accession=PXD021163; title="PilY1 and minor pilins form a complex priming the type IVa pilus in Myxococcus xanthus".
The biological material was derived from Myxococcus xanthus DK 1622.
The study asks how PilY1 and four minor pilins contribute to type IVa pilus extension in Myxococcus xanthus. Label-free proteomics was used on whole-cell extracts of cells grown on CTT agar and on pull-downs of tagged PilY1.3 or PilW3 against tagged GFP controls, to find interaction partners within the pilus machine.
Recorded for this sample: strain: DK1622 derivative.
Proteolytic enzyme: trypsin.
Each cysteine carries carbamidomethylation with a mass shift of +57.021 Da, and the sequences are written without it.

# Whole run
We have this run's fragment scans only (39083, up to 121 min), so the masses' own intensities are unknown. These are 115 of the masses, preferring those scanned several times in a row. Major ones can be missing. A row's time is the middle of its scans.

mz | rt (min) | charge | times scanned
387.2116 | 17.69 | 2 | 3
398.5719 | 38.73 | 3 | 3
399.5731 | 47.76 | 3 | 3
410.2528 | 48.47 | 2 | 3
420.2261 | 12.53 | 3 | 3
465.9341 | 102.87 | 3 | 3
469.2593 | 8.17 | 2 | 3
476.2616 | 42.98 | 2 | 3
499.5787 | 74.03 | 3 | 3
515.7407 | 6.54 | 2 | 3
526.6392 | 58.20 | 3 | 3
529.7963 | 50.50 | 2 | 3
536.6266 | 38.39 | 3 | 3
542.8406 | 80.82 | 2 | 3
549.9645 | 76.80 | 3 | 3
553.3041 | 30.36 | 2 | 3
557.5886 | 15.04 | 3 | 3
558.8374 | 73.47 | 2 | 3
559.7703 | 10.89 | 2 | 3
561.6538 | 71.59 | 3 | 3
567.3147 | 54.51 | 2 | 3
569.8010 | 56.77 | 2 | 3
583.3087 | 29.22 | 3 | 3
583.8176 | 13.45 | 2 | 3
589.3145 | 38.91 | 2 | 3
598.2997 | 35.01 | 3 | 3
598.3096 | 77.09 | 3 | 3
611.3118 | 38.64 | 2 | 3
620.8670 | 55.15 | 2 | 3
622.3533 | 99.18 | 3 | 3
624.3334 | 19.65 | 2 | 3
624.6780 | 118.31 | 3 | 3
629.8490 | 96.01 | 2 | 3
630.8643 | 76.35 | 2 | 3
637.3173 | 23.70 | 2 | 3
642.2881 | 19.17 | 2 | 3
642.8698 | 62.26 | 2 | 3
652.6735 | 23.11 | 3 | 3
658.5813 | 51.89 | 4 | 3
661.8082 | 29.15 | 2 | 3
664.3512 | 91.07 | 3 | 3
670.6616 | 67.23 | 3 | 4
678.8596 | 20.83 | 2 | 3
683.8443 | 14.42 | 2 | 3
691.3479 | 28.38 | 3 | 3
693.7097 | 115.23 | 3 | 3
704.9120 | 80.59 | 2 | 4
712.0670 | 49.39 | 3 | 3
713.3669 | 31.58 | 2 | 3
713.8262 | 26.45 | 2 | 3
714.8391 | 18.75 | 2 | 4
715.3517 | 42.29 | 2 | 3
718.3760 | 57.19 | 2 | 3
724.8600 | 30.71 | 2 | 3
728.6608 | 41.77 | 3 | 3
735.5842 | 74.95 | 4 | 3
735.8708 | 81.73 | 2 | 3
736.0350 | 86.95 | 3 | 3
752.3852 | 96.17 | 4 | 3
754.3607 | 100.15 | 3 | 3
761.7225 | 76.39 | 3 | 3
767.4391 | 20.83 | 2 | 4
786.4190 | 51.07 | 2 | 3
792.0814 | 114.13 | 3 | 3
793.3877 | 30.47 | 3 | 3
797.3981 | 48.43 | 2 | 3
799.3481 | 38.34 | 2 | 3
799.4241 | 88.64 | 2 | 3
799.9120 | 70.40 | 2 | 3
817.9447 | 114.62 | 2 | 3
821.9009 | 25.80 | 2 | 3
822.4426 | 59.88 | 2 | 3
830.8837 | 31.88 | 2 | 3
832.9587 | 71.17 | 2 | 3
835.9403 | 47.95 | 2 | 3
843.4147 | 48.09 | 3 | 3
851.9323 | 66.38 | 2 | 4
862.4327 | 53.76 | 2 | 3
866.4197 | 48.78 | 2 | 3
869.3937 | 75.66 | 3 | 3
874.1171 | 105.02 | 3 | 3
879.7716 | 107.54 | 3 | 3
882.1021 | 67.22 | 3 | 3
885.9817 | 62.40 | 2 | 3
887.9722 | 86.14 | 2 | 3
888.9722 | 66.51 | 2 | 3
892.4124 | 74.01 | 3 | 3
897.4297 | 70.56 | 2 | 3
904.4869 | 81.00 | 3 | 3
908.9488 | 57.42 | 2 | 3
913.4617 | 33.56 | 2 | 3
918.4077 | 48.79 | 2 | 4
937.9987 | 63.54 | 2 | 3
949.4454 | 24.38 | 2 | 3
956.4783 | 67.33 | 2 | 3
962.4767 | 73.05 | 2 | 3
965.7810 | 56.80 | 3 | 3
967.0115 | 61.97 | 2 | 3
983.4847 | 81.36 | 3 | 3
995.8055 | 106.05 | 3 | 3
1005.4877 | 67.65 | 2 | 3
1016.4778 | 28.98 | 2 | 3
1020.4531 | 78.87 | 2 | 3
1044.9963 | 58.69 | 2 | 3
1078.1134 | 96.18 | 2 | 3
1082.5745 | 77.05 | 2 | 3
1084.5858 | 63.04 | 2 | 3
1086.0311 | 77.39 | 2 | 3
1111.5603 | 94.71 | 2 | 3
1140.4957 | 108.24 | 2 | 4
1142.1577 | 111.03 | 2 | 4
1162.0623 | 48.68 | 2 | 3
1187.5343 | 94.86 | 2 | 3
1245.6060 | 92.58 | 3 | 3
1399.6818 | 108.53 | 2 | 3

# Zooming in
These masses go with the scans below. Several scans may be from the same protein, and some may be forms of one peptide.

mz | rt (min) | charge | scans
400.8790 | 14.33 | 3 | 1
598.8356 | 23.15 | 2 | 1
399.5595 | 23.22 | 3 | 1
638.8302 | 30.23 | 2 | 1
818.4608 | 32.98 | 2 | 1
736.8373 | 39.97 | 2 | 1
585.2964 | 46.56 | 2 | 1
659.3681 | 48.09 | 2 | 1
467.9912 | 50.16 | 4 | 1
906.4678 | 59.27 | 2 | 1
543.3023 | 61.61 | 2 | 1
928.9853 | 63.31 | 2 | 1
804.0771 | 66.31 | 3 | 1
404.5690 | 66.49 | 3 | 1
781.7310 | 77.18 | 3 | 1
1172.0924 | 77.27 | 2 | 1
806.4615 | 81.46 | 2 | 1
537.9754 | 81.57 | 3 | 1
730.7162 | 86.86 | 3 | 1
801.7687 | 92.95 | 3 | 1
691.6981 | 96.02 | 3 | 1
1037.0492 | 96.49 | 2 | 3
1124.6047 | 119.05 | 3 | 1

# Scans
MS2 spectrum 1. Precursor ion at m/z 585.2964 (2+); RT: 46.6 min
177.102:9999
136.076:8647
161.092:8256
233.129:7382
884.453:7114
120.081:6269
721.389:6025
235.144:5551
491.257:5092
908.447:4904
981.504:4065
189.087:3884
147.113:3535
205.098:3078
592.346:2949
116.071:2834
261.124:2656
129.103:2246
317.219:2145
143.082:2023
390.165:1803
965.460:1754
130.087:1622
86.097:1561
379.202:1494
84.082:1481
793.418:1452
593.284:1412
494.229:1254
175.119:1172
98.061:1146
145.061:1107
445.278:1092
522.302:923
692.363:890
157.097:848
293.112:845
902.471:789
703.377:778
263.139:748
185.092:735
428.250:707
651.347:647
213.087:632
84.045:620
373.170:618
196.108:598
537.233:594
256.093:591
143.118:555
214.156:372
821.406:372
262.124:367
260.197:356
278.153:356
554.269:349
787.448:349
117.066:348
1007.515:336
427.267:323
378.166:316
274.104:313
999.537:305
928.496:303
Best hit: TSPYEFQGLK
Estimated confidence: firm
Other contenders: none close
Protein: Phospho-2-dehydro-3-deoxyheptonate aldolase (aroF, Q1CZH7)
Assignments: {"84.05": "immonium E-H2O", "84.08": "immonium K-NH3", "86.10": "immonium L/I", "120.08": "immonium F", "129.10": "y1-H2O", "130.09": "y1-NH3", "136.08": "immonium Y", "147.11": "y1", "157.10": "internal SP-CO", "161.09": "a2", "185.09": "internal SP", "189.09": "b2", "233.13": "internal PY-CO", "260.20": "y2", "261.12": "internal PY", "293.11": "internal YE", "317.22": "y3", "390.17": "internal PYE", "427.27": "y4-H2O", "428.25": "y4-NH3", "445.28": "y4", "491.26": "y8++", "537.23": "internal PYEF", "592.35": "y5", "703.38": "y6-H2O", "721.39": "y6", "884.45": "y7", "981.50": "y8"}
Looks chimeric with: GFGSEVVDTMK (2+), giving b2 205.10, y2 278.15, y3 379.20, y4 494.23, y6 692.36, y7 821.41, y8 908.45, y9 965.46

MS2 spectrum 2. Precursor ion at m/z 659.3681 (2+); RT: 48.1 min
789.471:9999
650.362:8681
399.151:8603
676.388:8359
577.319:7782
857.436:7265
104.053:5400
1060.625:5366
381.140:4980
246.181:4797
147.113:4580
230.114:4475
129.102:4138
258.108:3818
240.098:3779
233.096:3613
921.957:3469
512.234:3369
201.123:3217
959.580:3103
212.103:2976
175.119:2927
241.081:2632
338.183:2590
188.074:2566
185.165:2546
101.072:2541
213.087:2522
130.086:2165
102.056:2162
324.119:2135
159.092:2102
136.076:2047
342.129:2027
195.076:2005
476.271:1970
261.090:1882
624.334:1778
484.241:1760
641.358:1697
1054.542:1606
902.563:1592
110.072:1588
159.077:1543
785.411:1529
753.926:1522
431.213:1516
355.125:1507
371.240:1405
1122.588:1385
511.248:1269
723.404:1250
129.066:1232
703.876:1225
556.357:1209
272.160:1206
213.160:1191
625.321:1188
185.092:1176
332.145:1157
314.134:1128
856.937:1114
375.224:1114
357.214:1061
Best hit: QETGLLVTTEVK
Estimated confidence: firm
Other contenders: none close
Protein: Phospho-2-dehydro-3-deoxyheptonate aldolase (aroF, Q1CZH7)
Assignments: {"101.07": "a1", "102.06": "immonium E", "129.10": "y1-H2O", "130.09": "y1-NH3", "147.11": "y1", "159.08": "internal TG", "185.17": "internal LV-CO", "201.12": "internal VT", "213.16": "internal LV", "230.11": "a2", "240.10": "b2-H2O", "241.08": "b2-NH3", "246.18": "y2", "258.11": "b2", "272.16": "internal TGL", "314.13": "internal TTE-H2O", "332.15": "internal TTE", "342.13": "b3-NH3", "357.21": "y3-H2O", "375.22": "y3", "399.15": "b4-NH3", "431.21": "internal VTTE", "476.27": "y4", "511.25": "b5-H2O", "512.23": "b5-NH3", "577.32": "y5", "624.33": "b6-H2O", "625.32": "b6-NH3", "650.36": "p-H2O++", "676.39": "y6", "723.40": "b7-H2O", "789.47": "y7", "902.56": "y8", "959.58": "y9", "1054.54": "b10-H2O", "1060.63": "y10"}

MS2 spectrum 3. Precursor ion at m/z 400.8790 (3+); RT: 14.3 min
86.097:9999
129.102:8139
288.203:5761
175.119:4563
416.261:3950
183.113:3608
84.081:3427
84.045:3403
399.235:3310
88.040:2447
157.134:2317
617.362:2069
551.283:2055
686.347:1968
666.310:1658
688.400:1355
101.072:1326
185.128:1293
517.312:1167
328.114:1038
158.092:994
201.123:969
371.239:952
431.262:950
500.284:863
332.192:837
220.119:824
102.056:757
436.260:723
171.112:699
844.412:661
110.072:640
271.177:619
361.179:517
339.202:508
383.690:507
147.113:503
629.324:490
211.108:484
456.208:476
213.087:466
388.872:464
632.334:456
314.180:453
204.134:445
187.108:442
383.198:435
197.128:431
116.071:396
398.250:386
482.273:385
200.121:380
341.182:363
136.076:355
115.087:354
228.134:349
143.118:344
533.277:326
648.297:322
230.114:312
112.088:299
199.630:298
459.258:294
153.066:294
Best hit: EVKPDDTQLR
Estimated confidence: firm
Other contenders: none close
Protein: Phospho-2-dehydro-3-deoxyheptonate aldolase (aroF, Q1CZH7)
Assignments: {"84.05": "immonium E-H2O", "84.08": "immonium K-NH3", "86.10": "immonium L/I", "88.04": "immonium D", "101.07": "immonium Q", "102.06": "a1", "112.09": "immonium R-NH3", "158.09": "y1-NH3", "175.12": "y1", "200.12": "y3-NH3++", "201.12": "a2", "211.11": "b2-H2O", "213.09": "internal PD", "230.11": "internal TQ", "271.18": "y2-NH3", "288.20": "y2", "328.11": "internal PDD", "339.20": "b3-H2O", "341.18": "internal KPD", "398.25": "y3-H2O", "399.24": "y3-NH3", "416.26": "y3", "436.26": "b4-H2O", "456.21": "internal KPDD", "500.28": "y4-NH3", "517.31": "y4", "551.28": "b5-H2O", "632.33": "y5", "666.31": "b6-H2O", "844.41": "y7"}

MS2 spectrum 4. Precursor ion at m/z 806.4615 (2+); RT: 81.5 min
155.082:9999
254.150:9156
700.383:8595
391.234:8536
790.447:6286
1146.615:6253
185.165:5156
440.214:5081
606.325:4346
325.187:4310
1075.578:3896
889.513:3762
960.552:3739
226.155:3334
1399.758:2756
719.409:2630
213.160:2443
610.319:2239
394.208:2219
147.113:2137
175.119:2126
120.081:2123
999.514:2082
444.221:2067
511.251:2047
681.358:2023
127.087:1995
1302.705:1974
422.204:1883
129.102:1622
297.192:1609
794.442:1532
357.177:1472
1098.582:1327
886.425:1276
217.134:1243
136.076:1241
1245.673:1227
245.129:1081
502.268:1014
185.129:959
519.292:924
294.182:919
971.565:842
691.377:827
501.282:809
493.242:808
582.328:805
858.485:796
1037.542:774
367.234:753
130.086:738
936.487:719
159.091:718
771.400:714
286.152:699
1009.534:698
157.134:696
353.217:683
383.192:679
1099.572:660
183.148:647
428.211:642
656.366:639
Best hit: VLPGVADAVAISQPFK
Estimated confidence: firm
Other contenders: none close
Protein: Phospho-2-dehydro-3-deoxyheptonate aldolase (aroF, Q1CZH7)
Assignments: {"120.08": "immonium F", "127.09": "internal PG-CO", "129.10": "y1-H2O", "130.09": "y1-NH3", "147.11": "y1", "155.08": "internal PG", "157.13": "internal AI-CO", "185.13": "internal AI", "185.17": "a2", "213.16": "b2", "217.13": "internal PF-CO", "245.13": "internal PF", "254.15": "internal PGV", "294.18": "y2", "325.19": "internal PGVA", "357.18": "internal VADA", "367.23": "b4", "391.23": "y3", "440.21": "internal PGVAD", "501.28": "y4-H2O", "502.27": "y4-NH3", "511.25": "internal PGVADA", "519.29": "y4", "606.33": "y5", "691.38": "y14-H2O++", "700.38": "y14++", "719.41": "y6", "790.45": "y7", "889.51": "y8", "960.55": "y9", "1075.58": "y10", "1146.62": "y11", "1245.67": "y12", "1302.71": "y13", "1399.76": "y14"}

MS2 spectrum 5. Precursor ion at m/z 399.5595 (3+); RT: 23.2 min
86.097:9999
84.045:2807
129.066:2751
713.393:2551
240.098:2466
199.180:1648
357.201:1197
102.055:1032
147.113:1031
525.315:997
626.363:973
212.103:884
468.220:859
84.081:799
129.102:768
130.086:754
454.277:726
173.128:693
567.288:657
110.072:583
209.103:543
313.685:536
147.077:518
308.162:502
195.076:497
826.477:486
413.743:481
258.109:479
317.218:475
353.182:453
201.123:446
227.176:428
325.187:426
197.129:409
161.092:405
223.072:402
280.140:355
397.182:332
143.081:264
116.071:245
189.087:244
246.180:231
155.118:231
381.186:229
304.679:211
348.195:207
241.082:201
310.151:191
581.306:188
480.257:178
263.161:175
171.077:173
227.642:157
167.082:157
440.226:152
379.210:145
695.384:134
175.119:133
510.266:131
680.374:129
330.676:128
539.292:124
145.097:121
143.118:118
Best hit: EQILSTAHAVK
Estimated confidence: firm
Other contenders: none close
Protein: Phospho-2-dehydro-3-deoxyheptonate aldolase (aroF, Q1CZH7)
Assignments: {"84.05": "immonium E-H2O", "84.08": "immonium K-NH3", "86.10": "immonium L/I", "102.06": "a1", "110.07": "immonium H", "129.10": "y1-H2O", "130.09": "y1-NH3", "147.11": "y1", "161.09": "internal ST-CO", "171.08": "internal ST-H2O", "173.13": "internal LS-CO", "189.09": "internal ST", "199.18": "internal IL-CO", "201.12": "internal LS", "209.10": "internal AH", "227.18": "internal IL", "227.64": "y4++", "240.10": "b2-H2O", "241.08": "b2-NH3", "246.18": "y2", "258.11": "b2", "263.16": "y5++", "280.14": "internal AHA", "304.68": "y6-H2O++", "310.15": "internal TAH", "313.69": "y6++", "317.22": "y3", "348.20": "y7-H2O++", "353.18": "b3-H2O", "357.20": "y7++", "379.21": "internal AHAV", "381.19": "internal TAHA", "397.18": "internal STAH", "413.74": "y8++", "454.28": "y4", "525.32": "y5", "626.36": "y6", "695.38": "y7-H2O", "713.39": "y7", "826.48": "y8"}

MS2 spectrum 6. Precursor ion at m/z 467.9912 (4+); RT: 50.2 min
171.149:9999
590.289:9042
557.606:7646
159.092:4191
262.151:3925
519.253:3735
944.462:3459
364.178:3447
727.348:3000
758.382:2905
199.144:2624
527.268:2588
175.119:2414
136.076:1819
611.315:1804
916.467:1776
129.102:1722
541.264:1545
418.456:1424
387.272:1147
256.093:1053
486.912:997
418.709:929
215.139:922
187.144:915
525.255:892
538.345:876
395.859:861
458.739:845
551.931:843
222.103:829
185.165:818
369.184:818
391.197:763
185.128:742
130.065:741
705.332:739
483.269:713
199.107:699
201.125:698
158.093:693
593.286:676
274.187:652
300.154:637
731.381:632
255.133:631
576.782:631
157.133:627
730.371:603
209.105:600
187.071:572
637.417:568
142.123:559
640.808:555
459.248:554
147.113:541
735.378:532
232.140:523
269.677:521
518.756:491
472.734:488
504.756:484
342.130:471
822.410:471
Best hit: VVPDRIEFWHAQESR
Estimated confidence: firm
Other contenders: none close
Protein: Pyridoxine/pyridoxamine 5'-phosphate oxidase (pdxH, Q1DCS1)
Assignments: {"158.09": "y1-NH3", "159.09": "immonium W", "171.15": "a2", "175.12": "y1", "199.14": "b2", "209.11": "internal HA", "262.15": "y2", "364.18": "y6++", "391.20": "y3", "418.46": "y13++++", "418.71": "y13++++ isotope", "486.91": "y11+++", "519.25": "y4", "525.26": "y12+++", "557.61": "y13+++", "590.29": "y5", "611.32": "internal PDRIE", "727.35": "y6", "758.38": "internal PDRIEF"}

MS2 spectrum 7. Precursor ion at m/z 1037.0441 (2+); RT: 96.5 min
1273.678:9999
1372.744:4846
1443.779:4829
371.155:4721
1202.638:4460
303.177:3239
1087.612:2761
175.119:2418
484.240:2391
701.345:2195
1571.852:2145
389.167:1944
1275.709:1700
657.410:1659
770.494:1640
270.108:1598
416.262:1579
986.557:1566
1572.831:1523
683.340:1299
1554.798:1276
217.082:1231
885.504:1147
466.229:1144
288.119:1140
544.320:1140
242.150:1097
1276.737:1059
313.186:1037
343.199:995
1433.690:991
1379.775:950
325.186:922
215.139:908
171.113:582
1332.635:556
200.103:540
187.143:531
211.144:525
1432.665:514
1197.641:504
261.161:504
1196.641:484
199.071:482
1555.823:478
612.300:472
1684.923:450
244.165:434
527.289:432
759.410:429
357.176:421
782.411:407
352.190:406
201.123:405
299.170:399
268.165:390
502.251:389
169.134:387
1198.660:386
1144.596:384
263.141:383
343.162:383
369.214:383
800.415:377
Best hit: DTATLQAVADTTDILQIGAR
Estimated confidence: firm
Other contenders: none close
Protein: Phospho-2-dehydro-3-deoxyheptonate aldolase (aroF, Q1CZH7)
Assignments: {"171.11": "internal AV", "175.12": "y1", "187.14": "internal TL-CO", "199.07": "b2-H2O", "200.10": "internal QA", "215.14": "internal TL", "217.08": "b2", "242.15": "internal LQ", "270.11": "b3-H2O", "288.12": "b3", "299.17": "internal QAV", "303.18": "y3", "313.19": "internal LQA", "325.19": "internal TLQ-H2O", "343.20": "internal TLQ", "357.18": "internal AVAD", "371.16": "b4-H2O", "389.17": "b4", "416.26": "y4", "484.24": "b5-H2O", "502.25": "b5", "527.29": "y5-NH3", "544.32": "y5", "612.30": "b6-H2O", "657.41": "y6", "683.34": "b7-H2O", "701.35": "b7", "770.49": "y7", "782.41": "b8-H2O", "800.42": "b8", "986.56": "y9", "1087.61": "y10", "1202.64": "y11", "1273.68": "y12", "1372.74": "y13", "1443.78": "y14", "1571.85": "y15", "1684.92": "y16"}

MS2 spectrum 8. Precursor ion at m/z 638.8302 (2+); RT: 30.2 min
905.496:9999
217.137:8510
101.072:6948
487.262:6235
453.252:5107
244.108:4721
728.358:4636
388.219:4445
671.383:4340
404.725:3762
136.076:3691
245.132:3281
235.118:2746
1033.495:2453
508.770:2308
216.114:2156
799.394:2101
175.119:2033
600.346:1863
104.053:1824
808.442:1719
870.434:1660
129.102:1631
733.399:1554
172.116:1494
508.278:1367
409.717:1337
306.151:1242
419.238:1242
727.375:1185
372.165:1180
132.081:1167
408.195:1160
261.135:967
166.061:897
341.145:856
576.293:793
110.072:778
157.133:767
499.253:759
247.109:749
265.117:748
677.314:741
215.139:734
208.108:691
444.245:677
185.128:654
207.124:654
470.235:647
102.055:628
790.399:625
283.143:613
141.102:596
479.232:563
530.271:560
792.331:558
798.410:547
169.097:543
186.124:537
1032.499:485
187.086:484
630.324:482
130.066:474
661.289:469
Best hit: GWQPHAIPGGTR
Estimated confidence: firm
Other contenders: none close
Protein: Phospho-2-dehydro-3-deoxyheptonate aldolase (aroF, Q1CZH7)
Assignments: {"101.07": "immonium Q", "110.07": "immonium H", "157.13": "internal AI-CO", "175.12": "y1", "185.13": "internal AI", "207.12": "internal PH-CO", "216.11": "a2", "235.12": "internal PH", "244.11": "b2", "372.17": "b3", "404.73": "y8++", "419.24": "internal PHAI", "444.25": "y9-H2O++", "453.25": "y9++", "470.24": "y5-NH3", "487.26": "y5", "508.28": "y10-H2O++", "508.77": "y10-NH3++", "600.35": "y6", "630.32": "p-NH3++", "671.38": "y7", "677.31": "b6", "790.40": "b7", "808.44": "y8", "870.43": "b8-NH3", "905.50": "y9"}

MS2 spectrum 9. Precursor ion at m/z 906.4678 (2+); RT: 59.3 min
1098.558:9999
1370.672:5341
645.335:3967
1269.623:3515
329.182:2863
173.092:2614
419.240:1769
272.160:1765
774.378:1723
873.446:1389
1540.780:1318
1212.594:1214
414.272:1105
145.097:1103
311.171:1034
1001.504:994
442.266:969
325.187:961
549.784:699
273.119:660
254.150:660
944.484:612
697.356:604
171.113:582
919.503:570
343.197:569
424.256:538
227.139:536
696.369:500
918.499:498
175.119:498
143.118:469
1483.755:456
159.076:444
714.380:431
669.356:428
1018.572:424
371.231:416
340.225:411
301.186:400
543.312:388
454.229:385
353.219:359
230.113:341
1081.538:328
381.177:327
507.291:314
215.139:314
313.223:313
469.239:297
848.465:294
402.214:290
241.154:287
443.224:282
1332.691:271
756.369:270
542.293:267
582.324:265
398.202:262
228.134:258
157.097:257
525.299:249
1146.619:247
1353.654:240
Best hit: TAVGITGNPGAVEPEPFR
Estimated confidence: firm
Other contenders: none close
Protein: Phospho-2-dehydro-3-deoxyheptonate aldolase (aroF, Q1CZH7)
Assignments: {"143.12": "internal AV-CO", "145.10": "a2", "157.10": "internal VG", "159.08": "internal TG", "171.11": "internal AV", "173.09": "b2", "175.12": "y1", "215.14": "internal IT", "228.13": "internal AVG", "254.15": "b3-H2O", "272.16": "b3", "273.12": "internal TGN", "301.19": "a4", "311.17": "b4-H2O", "325.19": "internal PGAV", "329.18": "b4", "371.23": "internal VGIT", "402.21": "y3-NH3", "414.27": "a5", "419.24": "y3", "424.26": "b5-H2O", "442.27": "b5", "454.23": "internal PGAVE", "525.30": "b6-H2O", "543.31": "b6", "549.78": "y10++", "582.32": "b7-H2O", "645.34": "y5", "696.37": "b8-H2O", "697.36": "b8-NH3", "714.38": "b8", "756.37": "y6-H2O", "774.38": "y6", "873.45": "y7", "944.48": "y8", "1001.50": "y9", "1081.54": "y10-NH3", "1098.56": "y10", "1212.59": "y11", "1269.62": "y12", "1353.65": "y13-NH3", "1370.67": "y13", "1483.76": "y14", "1540.78": "y15"}

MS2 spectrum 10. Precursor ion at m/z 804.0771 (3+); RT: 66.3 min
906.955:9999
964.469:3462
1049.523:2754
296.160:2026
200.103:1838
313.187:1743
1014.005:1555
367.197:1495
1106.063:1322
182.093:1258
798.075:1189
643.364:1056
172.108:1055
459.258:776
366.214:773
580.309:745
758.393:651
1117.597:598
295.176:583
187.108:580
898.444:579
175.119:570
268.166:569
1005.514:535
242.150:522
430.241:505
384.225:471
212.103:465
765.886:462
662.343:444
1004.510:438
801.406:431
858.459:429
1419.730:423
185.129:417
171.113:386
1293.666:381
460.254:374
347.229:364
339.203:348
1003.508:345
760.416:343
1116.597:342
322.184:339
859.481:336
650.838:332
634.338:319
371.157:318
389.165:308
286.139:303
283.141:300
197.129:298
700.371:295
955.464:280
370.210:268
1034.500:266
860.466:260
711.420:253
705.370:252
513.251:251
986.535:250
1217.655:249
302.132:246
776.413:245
Best hit: QAIAVDPNAMVVATVGDDGRPSAR
Estimated confidence: firm
Other contenders: none close
Protein: Pyridoxine/pyridoxamine 5'-phosphate oxidase (pdxH, Q1DCS1)
Assignments: {"171.11": "internal AV", "172.11": "a2", "175.12": "y1", "182.09": "b2-H2O", "185.13": "internal AI", "200.10": "b2", "212.10": "internal PN", "283.14": "internal PNA", "286.14": "internal AVD", "295.18": "b3-H2O", "296.16": "b3-NH3", "313.19": "b3", "322.18": "y6++", "366.21": "b4-H2O", "367.20": "b4-NH3", "384.23": "b4", "430.24": "y4", "513.25": "internal PNAMV", "580.31": "b6-H2O", "643.36": "y6", "650.84": "y13++", "700.37": "y14++", "758.39": "y7", "765.89": "y15++", "798.08": "p-H2O+++", "801.41": "y16++", "898.44": "y18-NH3++", "906.96": "y18++", "955.46": "y19-H2O++", "964.47": "y19++", "1014.01": "y20++", "1049.52": "y21++", "1106.06": "y22++"}

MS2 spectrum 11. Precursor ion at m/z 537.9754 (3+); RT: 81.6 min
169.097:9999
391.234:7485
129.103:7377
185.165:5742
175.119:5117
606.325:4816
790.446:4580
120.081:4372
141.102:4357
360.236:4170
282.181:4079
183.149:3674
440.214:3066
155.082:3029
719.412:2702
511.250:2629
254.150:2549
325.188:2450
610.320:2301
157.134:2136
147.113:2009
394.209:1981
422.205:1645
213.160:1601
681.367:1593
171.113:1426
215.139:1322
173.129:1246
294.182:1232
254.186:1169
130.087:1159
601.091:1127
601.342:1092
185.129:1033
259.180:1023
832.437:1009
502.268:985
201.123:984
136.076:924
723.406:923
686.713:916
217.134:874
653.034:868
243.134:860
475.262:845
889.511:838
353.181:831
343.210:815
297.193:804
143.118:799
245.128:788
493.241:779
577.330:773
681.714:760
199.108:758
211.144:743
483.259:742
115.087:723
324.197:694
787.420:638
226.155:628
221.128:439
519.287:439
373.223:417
The same neutral mass as scan 4, in a different charge state and at about the same time. Recurring here: that scan's y1, y2, y3, y4, y5, y6, y7 and y8.
Best hit: VLPGVADAVAISQPFK
Estimated confidence: firm
Other contenders: none close
Protein: Phospho-2-dehydro-3-deoxyheptonate aldolase (aroF, Q1CZH7)
Assignments: {"120.08": "immonium F", "129.10": "y1-H2O", "130.09": "y1-NH3", "147.11": "y1", "185.17": "a2", "213.16": "b2", "254.15": "internal PGV", "294.18": "y2", "325.19": "internal PGVA", "373.22": "y3-H2O", "391.23": "y3", "440.21": "internal PGVAD", "502.27": "y4-NH3", "511.25": "internal PGVADA", "519.29": "y4", "606.33": "y5", "719.41": "y6", "723.41": "b8", "790.45": "y7", "889.51": "y8"}

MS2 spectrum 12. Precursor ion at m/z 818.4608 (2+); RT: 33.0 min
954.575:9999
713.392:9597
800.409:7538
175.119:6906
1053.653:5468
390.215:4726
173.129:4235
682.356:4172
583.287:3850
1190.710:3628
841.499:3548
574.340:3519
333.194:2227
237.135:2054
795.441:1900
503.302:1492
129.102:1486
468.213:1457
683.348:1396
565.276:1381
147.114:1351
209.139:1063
Best hit: TSGSIHVLKPAQLER
Estimated confidence: good
Other contenders: none close
Protein: TonB dependent receptor (MXAN_5023, Q1D2E5)
Assignments: {"175.12": "y1", "209.14": "internal HV-CO", "237.14": "internal HV", "565.28": "b6-H2O", "583.29": "b6", "682.36": "b7", "713.39": "y6", "795.44": "b8", "841.50": "y7", "954.58": "y8", "1053.65": "y9", "1190.71": "y10"}

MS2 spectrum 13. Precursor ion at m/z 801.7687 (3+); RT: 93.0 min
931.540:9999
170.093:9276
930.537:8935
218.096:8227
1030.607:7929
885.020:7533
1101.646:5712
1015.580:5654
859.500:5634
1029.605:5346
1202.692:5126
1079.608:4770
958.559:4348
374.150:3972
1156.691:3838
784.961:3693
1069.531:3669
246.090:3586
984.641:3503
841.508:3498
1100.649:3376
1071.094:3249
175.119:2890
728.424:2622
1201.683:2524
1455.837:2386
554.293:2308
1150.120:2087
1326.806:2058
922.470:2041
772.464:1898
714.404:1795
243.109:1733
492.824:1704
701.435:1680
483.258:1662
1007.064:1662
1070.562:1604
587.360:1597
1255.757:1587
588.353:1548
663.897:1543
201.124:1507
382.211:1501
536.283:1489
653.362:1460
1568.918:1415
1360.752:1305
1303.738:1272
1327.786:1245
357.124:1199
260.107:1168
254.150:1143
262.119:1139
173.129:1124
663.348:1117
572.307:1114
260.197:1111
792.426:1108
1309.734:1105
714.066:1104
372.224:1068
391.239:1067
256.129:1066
Best hit: NMQNFSLLEAVGDLRKPVMLK
Estimated confidence: firm
Other contenders: none close
Protein: Phospho-2-dehydro-3-deoxyheptonate aldolase (aroF, Q1CZH7)
Assignments: {"173.13": "internal SL-CO", "201.12": "internal SL", "218.10": "a2", "243.11": "internal QN", "246.09": "b2", "260.11": "internal MQ", "260.20": "y2", "262.12": "internal NF", "357.12": "b3-NH3", "374.15": "b3", "391.24": "y3", "492.82": "y8++", "587.36": "y5", "663.90": "y12++", "728.42": "y13++", "784.96": "y14++", "841.51": "y15++", "885.02": "y16++", "958.56": "y17++", "984.64": "y8", "1007.06": "y18-NH3++", "1015.58": "y18++", "1071.09": "y19-NH3++", "1079.61": "y19++", "1156.69": "y10", "1255.76": "y11", "1326.81": "y12", "1455.84": "y13", "1568.92": "y14"}
Looks chimeric with: AGLGTTAVASAINSLVR (2+), giving y1 175.12, b7 572.31, y6 701.44, y7 772.46, y8 859.50, y9 930.54, y10 1029.61, y11 1100.65

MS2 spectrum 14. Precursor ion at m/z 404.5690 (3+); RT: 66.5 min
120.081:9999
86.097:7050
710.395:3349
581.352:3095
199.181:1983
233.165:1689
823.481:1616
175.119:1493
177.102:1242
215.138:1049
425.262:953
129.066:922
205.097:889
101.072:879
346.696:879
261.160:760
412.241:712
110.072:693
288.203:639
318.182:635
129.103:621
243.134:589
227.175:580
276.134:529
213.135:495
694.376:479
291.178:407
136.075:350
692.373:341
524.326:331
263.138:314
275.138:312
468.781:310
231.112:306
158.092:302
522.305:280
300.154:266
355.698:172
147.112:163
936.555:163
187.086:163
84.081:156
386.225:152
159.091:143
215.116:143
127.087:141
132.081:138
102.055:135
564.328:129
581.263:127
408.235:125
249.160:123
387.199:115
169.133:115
Best hit: AGFLLEGVHLR
Estimated confidence: firm
Other contenders: none close
Protein: TonB dependent receptor (MXAN_5023, Q1D2E5)
Assignments: {"86.10": "immonium L/I", "101.07": "a2", "102.06": "immonium E", "110.07": "immonium H", "120.08": "immonium F", "129.07": "b2", "158.09": "y1-NH3", "175.12": "y1", "177.10": "internal GF-CO", "199.18": "internal LL-CO", "205.10": "internal GF", "213.14": "y3++", "215.14": "internal LE-CO", "227.18": "internal LL", "233.17": "internal FL-CO", "243.13": "internal LE", "261.16": "internal FL", "276.13": "b3", "288.20": "y2", "291.18": "y5++", "300.15": "internal LEG", "318.18": "internal GFL", "346.70": "y6-H2O++", "355.70": "y6++", "408.24": "y3-NH3", "412.24": "y7++", "425.26": "y3", "468.78": "y8++", "524.33": "y4", "564.33": "y5-NH3", "581.35": "y5", "692.37": "y6-H2O", "710.40": "y6", "823.48": "y7", "936.56": "y8"}

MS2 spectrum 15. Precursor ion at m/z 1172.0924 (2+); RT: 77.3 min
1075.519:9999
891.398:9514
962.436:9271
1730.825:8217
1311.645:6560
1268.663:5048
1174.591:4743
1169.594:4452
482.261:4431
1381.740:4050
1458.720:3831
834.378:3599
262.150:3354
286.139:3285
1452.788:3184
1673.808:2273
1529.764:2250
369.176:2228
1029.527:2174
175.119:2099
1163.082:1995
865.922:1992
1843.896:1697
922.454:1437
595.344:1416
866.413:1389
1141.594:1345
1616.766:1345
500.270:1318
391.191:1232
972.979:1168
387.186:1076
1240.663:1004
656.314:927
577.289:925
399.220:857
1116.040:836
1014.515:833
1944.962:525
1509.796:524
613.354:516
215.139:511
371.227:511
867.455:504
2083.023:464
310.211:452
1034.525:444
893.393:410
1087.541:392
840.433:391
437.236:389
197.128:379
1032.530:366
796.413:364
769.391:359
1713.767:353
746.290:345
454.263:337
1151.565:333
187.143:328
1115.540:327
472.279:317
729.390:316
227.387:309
Best hit: IGDLTIGGSAFHVIAGPCSVESR
Estimated confidence: firm
Other contenders: none close
Protein: Phospho-2-dehydro-3-deoxyheptonate aldolase (aroF, Q1CZH7)
Assignments: {"175.12": "y1", "187.14": "internal LT-CO", "197.13": "internal LT-H2O", "215.14": "internal LT", "262.15": "y2", "286.14": "b3", "371.23": "a4", "387.19": "internal GDLT", "391.19": "y3", "399.22": "b4", "472.28": "a5", "482.26": "b5-H2O", "500.27": "b5", "577.29": "y5", "595.34": "b6-H2O", "613.35": "b6", "796.41": "b9-H2O", "834.38": "y7", "865.92": "y17++", "867.46": "b10-H2O", "891.40": "y8", "922.45": "y18++", "962.44": "y9", "972.98": "y19++", "1014.52": "b11-H2O", "1029.53": "y20++", "1032.53": "b11", "1075.52": "y10", "1115.54": "y22++", "1116.04": "y22++ isotope", "1141.59": "a12", "1151.57": "b12-H2O", "1163.08": "p-H2O++", "1169.59": "b12", "1174.59": "y11", "1240.66": "a13", "1268.66": "b13", "1311.65": "y12", "1381.74": "b14", "1452.79": "b15", "1458.72": "y13", "1509.80": "b16", "1529.76": "y14", "1616.77": "y15", "1673.81": "y16", "1713.77": "y17-NH3", "1730.83": "y17", "1843.90": "y18", "1944.96": "y19"}

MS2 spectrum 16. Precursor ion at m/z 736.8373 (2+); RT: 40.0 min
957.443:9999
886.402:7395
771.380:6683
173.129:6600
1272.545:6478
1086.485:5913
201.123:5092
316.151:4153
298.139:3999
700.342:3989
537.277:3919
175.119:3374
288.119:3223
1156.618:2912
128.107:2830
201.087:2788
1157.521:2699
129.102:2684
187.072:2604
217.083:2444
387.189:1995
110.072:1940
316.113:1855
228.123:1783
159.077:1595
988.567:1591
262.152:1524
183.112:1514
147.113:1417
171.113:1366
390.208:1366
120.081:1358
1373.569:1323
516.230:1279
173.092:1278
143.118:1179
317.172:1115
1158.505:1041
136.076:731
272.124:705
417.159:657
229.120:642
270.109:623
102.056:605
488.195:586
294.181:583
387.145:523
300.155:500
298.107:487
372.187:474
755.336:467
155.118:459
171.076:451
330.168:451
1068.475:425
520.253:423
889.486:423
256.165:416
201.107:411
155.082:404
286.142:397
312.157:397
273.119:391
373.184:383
Best hit: VTDAEADAYFQSR
Estimated confidence: firm
Other contenders: none close
Protein: Pyridoxine/pyridoxamine 5'-phosphate oxidase (pdxH, Q1DCS1)
Assignments: {"102.06": "immonium E", "120.08": "immonium F", "136.08": "immonium Y", "159.08": "internal DA-CO", "173.09": "internal AE-CO", "173.13": "a2", "175.12": "y1", "183.11": "b2-H2O", "187.07": "internal DA", "201.09": "internal AE", "201.12": "b2", "217.08": "internal TD", "262.15": "y2", "270.11": "internal TDA-H2O", "272.12": "internal AEA", "288.12": "internal TDA", "298.14": "b3-H2O", "316.11": "internal DAE", "316.15": "b3", "373.18": "y3-NH3", "387.19": "b4", "390.21": "y3", "417.16": "internal TDAE", "516.23": "b5", "520.25": "y4-NH3", "537.28": "y4", "700.34": "y5", "771.38": "y6", "886.40": "y7", "957.44": "y8", "1068.48": "y9-H2O", "1086.49": "y9", "1157.52": "y10", "1272.55": "y11"}

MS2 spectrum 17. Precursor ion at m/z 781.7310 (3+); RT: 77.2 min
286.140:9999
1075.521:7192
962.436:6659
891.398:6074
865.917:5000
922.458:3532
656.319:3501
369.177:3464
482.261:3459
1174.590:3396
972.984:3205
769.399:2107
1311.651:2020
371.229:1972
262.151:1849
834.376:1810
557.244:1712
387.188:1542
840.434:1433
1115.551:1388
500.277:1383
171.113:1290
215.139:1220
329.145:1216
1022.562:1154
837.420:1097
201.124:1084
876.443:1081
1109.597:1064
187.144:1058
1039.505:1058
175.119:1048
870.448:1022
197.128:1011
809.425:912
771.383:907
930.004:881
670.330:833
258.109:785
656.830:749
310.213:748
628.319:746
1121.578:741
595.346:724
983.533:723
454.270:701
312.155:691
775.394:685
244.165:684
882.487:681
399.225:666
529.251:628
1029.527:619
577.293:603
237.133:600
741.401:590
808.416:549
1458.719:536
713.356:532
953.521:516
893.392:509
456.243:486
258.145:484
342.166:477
Same neutral mass as scan 15, in a different charge state and at about the same time. The peaks in common include that scan's y11, y12, y13, y17++, y18++, y19++, y20++ and y22++.
Best hit: IGDLTIGGSAFHVIAGPCSVESR
Estimated confidence: firm
Other contenders: none close
Protein: Phospho-2-dehydro-3-deoxyheptonate aldolase (aroF, Q1CZH7)
Assignments: {"171.11": "b2", "175.12": "y1", "187.14": "internal LT-CO", "197.13": "internal LT-H2O", "215.14": "internal LT", "237.13": "internal HV", "258.15": "a3", "262.15": "y2", "286.14": "b3", "371.23": "a4", "387.19": "internal GDLT", "399.23": "b4", "482.26": "b5-H2O", "577.29": "y5", "595.35": "b6-H2O", "834.38": "y7", "865.92": "y17++", "891.40": "y8", "922.46": "y18++", "962.44": "y9", "972.98": "y19++", "1029.53": "y20++", "1075.52": "y10", "1115.55": "y22++", "1174.59": "y11", "1311.65": "y12", "1458.72": "y13"}
Looks chimeric with: RGAETPTPLVSPKPADLAGLIYTSGTTGQPK (4+), giving y2 244.17, b7 713.36, y8 775.39, y9 876.44, b10 1022.56, y10 1039.51, b11 1109.60

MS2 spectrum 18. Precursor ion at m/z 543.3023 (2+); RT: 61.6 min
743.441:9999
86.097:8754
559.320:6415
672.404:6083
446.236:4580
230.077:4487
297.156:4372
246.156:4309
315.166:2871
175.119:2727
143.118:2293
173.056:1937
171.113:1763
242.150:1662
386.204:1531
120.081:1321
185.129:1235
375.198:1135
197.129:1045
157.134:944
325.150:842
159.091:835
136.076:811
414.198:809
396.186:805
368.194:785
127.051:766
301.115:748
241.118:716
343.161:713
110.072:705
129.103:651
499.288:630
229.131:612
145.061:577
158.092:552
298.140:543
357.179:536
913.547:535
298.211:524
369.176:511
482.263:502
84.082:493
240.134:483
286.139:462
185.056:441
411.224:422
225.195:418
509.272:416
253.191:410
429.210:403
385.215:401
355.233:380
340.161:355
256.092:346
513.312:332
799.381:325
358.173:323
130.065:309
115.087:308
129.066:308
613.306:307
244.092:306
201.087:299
Best hit: GDGLALLAEAR
Estimated confidence: firm
Other contenders: none close
Protein: Phospho-2-dehydro-3-deoxyheptonate aldolase (aroF, Q1CZH7)
Assignments: {"86.10": "immonium L/I", "143.12": "internal GL-CO", "145.06": "a2", "157.13": "internal LA-CO", "158.09": "y1-NH3", "171.11": "internal GL", "173.06": "b2", "175.12": "y1", "185.13": "internal LA", "201.09": "internal AE", "229.13": "y2-NH3", "230.08": "b3", "242.15": "internal GLA", "246.16": "y2", "286.14": "internal DGL", "298.21": "internal LAL", "315.17": "a4", "325.15": "b4-H2O", "343.16": "b4", "355.23": "internal GLAL", "357.18": "internal DGLA", "358.17": "y3-NH3", "375.20": "y3", "386.20": "a5", "396.19": "b5-H2O", "414.20": "b5", "429.21": "y4-NH3", "446.24": "y4", "509.27": "b6-H2O", "559.32": "y5", "672.40": "y6", "743.44": "y7", "913.55": "y9"}

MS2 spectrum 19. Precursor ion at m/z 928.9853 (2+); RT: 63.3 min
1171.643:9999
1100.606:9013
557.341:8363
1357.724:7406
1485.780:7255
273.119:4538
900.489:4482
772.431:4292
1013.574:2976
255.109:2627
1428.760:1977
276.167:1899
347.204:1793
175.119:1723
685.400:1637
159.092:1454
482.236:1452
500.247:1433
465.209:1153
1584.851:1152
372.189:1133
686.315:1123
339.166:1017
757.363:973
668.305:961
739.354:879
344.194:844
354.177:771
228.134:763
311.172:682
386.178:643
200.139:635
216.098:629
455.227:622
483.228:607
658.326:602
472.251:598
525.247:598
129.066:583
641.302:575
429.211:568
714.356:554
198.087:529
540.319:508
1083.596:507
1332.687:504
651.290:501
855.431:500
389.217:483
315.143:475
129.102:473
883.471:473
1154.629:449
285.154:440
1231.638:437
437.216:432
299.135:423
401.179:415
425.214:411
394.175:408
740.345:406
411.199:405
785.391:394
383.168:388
Best hit: GSQVGAWASLQSQPLATR
Estimated confidence: firm
Other contenders: none close
Protein: Pyridoxine/pyridoxamine 5'-phosphate oxidase (pdxH, Q1DCS1)
Assignments: {"129.07": "internal GA", "159.09": "immonium W", "175.12": "y1", "198.09": "internal SQ-H2O", "200.14": "internal QV-CO", "216.10": "internal SQ", "228.13": "internal QV", "255.11": "b3-H2O", "273.12": "b3", "276.17": "y2", "285.15": "internal QVG", "315.14": "internal GAW", "344.19": "a4", "347.20": "y3", "354.18": "b4-H2O", "372.19": "b4", "411.20": "b5-H2O", "429.21": "b5", "472.25": "a6", "482.24": "b6-H2O", "500.25": "b6", "540.32": "y5-NH3", "557.34": "y5", "685.40": "y6", "739.35": "b8-H2O", "757.36": "b8", "772.43": "y7", "883.47": "y8-NH3", "900.49": "y8", "1013.57": "y9", "1100.61": "y10", "1171.64": "y11", "1357.72": "y12", "1428.76": "y13", "1485.78": "y14", "1584.85": "y15"}

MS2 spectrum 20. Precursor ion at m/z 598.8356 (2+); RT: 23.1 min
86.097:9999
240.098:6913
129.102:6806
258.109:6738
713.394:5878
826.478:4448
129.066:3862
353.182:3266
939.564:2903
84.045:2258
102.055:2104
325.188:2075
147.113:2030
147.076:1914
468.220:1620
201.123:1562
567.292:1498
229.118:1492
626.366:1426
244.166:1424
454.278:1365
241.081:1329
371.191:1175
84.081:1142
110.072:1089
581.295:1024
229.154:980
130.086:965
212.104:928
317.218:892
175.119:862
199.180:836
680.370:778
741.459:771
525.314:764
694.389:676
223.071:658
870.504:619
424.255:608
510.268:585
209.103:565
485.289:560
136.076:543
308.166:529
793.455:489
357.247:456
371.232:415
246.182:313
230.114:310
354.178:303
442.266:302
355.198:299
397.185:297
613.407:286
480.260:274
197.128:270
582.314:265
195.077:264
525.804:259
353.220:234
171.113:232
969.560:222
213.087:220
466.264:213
Same neutral mass as scan 5, in a different charge state and at about the same time. The peaks in common include that scan's y1, y2, y3, y4, y5, y6, y7 and y8.
Best hit: EQILSTAHAVK
Estimated confidence: firm
Other contenders: none close
Protein: Phospho-2-dehydro-3-deoxyheptonate aldolase (aroF, Q1CZH7)
Assignments: {"84.05": "immonium E-H2O", "84.08": "immonium K-NH3", "86.10": "immonium L/I", "102.06": "a1", "110.07": "immonium H", "129.10": "y1-H2O", "130.09": "y1-NH3", "147.11": "y1", "171.11": "internal AV", "201.12": "internal LS", "209.10": "internal AH", "229.15": "y2-NH3", "230.11": "a2", "240.10": "b2-H2O", "241.08": "b2-NH3", "246.18": "y2", "258.11": "b2", "317.22": "y3", "353.18": "b3-H2O", "371.19": "b3", "397.19": "internal STAH", "442.27": "internal QILS", "454.28": "y4", "466.26": "b4-H2O", "525.31": "y5", "525.80": "y10-NH3++", "626.37": "y6", "713.39": "y7", "826.48": "y8", "939.56": "y9"}

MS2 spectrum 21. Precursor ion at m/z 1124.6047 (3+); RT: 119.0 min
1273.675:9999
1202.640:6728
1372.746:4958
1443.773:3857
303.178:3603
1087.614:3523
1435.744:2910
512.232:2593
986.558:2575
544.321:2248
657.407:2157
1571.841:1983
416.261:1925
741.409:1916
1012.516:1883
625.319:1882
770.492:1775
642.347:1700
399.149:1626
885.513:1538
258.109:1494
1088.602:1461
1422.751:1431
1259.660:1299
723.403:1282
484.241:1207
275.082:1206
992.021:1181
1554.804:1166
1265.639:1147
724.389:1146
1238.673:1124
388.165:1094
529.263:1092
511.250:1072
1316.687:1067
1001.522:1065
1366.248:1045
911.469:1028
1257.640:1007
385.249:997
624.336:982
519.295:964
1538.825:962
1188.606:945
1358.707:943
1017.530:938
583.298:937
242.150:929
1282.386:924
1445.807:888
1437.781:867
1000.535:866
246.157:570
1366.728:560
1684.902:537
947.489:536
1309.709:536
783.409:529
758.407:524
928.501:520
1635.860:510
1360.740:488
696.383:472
Compared with scan 7, the neutral mass is about 1298.72 Da heavier. Recurring here: that scan's y7, y9, y10, y11, y12, y13, y14 and y15.
Best hit: QETGLLVTTEVKDTATLQAVADTTDILQIGAR
Estimated confidence: firm
Other contenders: none close
Protein: Phospho-2-dehydro-3-deoxyheptonate aldolase (aroF, Q1CZH7)
Assignments: {"242.15": "internal LQ", "246.16": "y2", "258.11": "b2", "303.18": "y3", "399.15": "b4-NH3", "416.26": "y4", "511.25": "b5-H2O", "512.23": "b5-NH3", "529.26": "b5", "544.32": "y5", "624.34": "b6-H2O", "625.32": "b6-NH3", "642.35": "b6", "657.41": "y6", "723.40": "b7-H2O", "724.39": "b7-NH3", "741.41": "b7", "758.41": "b14++", "770.49": "y7", "885.51": "y8", "986.56": "y9", "992.02": "b19-NH3++", "1000.54": "b19++", "1087.61": "y10", "1202.64": "y11", "1273.68": "y12", "1372.75": "y13", "1443.77": "y14", "1554.80": "y15-NH3", "1571.84": "y15"}
Looks chimeric with: DVNAGGVTVGLTYTSDDVVLPR (2+), giving y9 1001.52, y11 1265.64, y13 1435.74, y15 1635.86

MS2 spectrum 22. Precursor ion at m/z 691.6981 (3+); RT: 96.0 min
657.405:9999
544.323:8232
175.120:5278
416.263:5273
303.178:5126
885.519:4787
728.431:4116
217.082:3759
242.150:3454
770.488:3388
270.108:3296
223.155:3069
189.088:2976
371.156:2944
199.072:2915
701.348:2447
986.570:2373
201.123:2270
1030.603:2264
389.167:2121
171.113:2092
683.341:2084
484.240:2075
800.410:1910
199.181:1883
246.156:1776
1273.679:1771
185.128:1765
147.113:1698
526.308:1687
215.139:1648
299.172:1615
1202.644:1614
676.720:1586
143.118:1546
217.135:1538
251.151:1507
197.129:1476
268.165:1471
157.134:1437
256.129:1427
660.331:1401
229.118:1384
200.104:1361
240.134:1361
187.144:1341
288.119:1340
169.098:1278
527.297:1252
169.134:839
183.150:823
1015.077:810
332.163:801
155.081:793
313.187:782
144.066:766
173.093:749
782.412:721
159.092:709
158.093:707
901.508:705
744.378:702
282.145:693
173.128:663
Same neutral mass as scan 7, in a different charge state and at about the same time. The peaks in common include that scan's y3, y4, y5, y6, y7, y9, y11 and y12.
Best hit: DTATLQAVADTTDILQIGAR
Estimated confidence: firm
Other contenders: none close
Protein: Phospho-2-dehydro-3-deoxyheptonate aldolase (aroF, Q1CZH7)
Assignments: {"143.12": "internal AV-CO", "155.08": "internal TA-H2O", "158.09": "y1-NH3", "171.11": "internal AV", "173.09": "internal TA", "175.12": "y1", "187.14": "internal TL-CO", "189.09": "a2", "197.13": "internal TL-H2O", "199.07": "b2-H2O", "200.10": "internal QA", "201.12": "internal DI-CO", "215.14": "internal TL", "217.08": "b2", "229.12": "internal DI", "242.15": "internal LQ", "246.16": "y2", "270.11": "b3-H2O", "288.12": "b3", "299.17": "internal QAV", "303.18": "y3", "313.19": "internal LQA", "371.16": "b4-H2O", "389.17": "b4", "416.26": "y4", "484.24": "b5-H2O", "527.30": "y5-NH3", "544.32": "y5", "657.41": "y6", "683.34": "b7-H2O", "701.35": "b7", "770.49": "y7", "782.41": "b8-H2O", "800.41": "b8", "885.52": "y8", "986.57": "y9", "1202.64": "y11", "1273.68": "y12"}

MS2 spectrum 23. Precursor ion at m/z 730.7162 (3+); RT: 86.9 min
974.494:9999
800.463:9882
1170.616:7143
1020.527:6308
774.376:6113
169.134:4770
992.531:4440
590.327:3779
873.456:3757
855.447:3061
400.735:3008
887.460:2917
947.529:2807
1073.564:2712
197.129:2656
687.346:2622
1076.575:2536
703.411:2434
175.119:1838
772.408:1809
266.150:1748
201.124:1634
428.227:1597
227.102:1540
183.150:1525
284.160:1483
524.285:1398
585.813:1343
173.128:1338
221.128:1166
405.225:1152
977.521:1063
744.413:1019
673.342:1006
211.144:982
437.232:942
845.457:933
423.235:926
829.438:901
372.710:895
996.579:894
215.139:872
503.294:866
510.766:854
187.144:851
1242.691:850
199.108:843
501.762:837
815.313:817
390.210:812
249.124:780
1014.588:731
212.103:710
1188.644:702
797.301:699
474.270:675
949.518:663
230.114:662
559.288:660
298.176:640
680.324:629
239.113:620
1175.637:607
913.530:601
Best hit: TFRPGGGVTFPVSLSYTFTR
Estimated confidence: firm
Other contenders: none close
Protein: TonB dependent receptor (MXAN_5023, Q1D2E5)
Assignments: {"169.13": "internal PV-CO", "173.13": "internal VT-CO", "175.12": "y1", "197.13": "internal PV", "201.12": "internal VT", "212.10": "internal PGG", "221.13": "a2", "249.12": "b2", "266.15": "internal PVS-H2O", "284.16": "internal PVS", "405.23": "b3", "423.24": "y3", "428.23": "b9-H2O++", "437.23": "b9++", "501.76": "b10-H2O++", "510.77": "b10++", "524.29": "y4", "585.81": "y10++", "673.34": "b7", "687.35": "y5", "744.41": "a8", "772.41": "b8", "774.38": "y6", "845.46": "a9", "855.45": "b9-H2O", "873.46": "b9", "887.46": "y7", "974.49": "y8", "992.53": "a10", "1020.53": "b10", "1073.56": "y9", "1170.62": "y10"}
Looks chimeric with: IKDITLTGATVEFPLSITNR (3+), giving y3 390.21, y4 503.29, y5 590.33, y6 703.41, y7 800.46, b9 913.53, y8 947.53, b10 1014.59, y9 1076.58, y10 1175.64, b12 1242.69

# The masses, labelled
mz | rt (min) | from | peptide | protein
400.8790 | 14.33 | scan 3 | EVKPDDTQLR | aroF
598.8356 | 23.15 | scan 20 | EQILSTAHAVK | aroF
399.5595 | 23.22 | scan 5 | EQILSTAHAVK | aroF
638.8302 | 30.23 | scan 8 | GWQPHAIPGGTR | aroF
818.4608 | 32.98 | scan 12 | TSGSIHVLKPAQLER | TonB dependent receptor (Q1D2E5)
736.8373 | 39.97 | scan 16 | VTDAEADAYFQSR | pdxH
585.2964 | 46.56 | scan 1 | TSPYEFQGLK | aroF
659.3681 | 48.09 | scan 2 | QETGLLVTTEVK | aroF
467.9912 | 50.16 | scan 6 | VVPDRIEFWHAQESR | pdxH
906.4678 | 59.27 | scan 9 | TAVGITGNPGAVEPEPFR | aroF
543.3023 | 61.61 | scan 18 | GDGLALLAEAR | aroF
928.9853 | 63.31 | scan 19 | GSQVGAWASLQSQPLATR | pdxH
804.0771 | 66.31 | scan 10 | QAIAVDPNAMVVATVGDDGRPSAR | pdxH
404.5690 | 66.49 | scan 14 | AGFLLEGVHLR | TonB dependent receptor (Q1D2E5)
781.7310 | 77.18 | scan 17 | IGDLTIGGSAFHVIAGPCSVESR | aroF
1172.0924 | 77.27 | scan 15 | IGDLTIGGSAFHVIAGPCSVESR | aroF
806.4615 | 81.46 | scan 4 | VLPGVADAVAISQPFK | aroF
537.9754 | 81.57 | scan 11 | VLPGVADAVAISQPFK | aroF
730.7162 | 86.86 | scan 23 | TFRPGGGVTFPVSLSYTFTR | TonB dependent receptor (Q1D2E5)
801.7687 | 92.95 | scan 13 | NMQNFSLLEAVGDLRKPVMLK | aroF
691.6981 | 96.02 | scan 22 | DTATLQAVADTTDILQIGAR | aroF
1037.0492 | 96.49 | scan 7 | DTATLQAVADTTDILQIGAR | aroF
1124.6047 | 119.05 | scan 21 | QETGLLVTTEVKDTATLQAVADTTDILQIGAR | aroF

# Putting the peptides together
- Scans 1, 2, 3, 4, 5, 7, 8, 9, 11, 13, 15, 17, 18, 20, 21 and 22: 12 peptides of Phospho-2-dehydro-3-deoxyheptonate aldolase (aroF, Q1CZH7). These scans cover residues 25-70, 75-118 and 134-207 of its 341 residues.
- Scans 6, 10, 16 and 19: 4 peptides of Pyridoxine/pyridoxamine 5'-phosphate oxidase (pdxH, Q1DCS1). These scans cover residues 32-55, 109-121, 124-141 and 171-185 of its 206 residues.
- Scans 12, 14 and 23: 3 peptides of TonB dependent receptor (MXAN_5023, Q1D2E5). These scans cover residues 121-135, 267-277 and 657-676 of its 802 residues.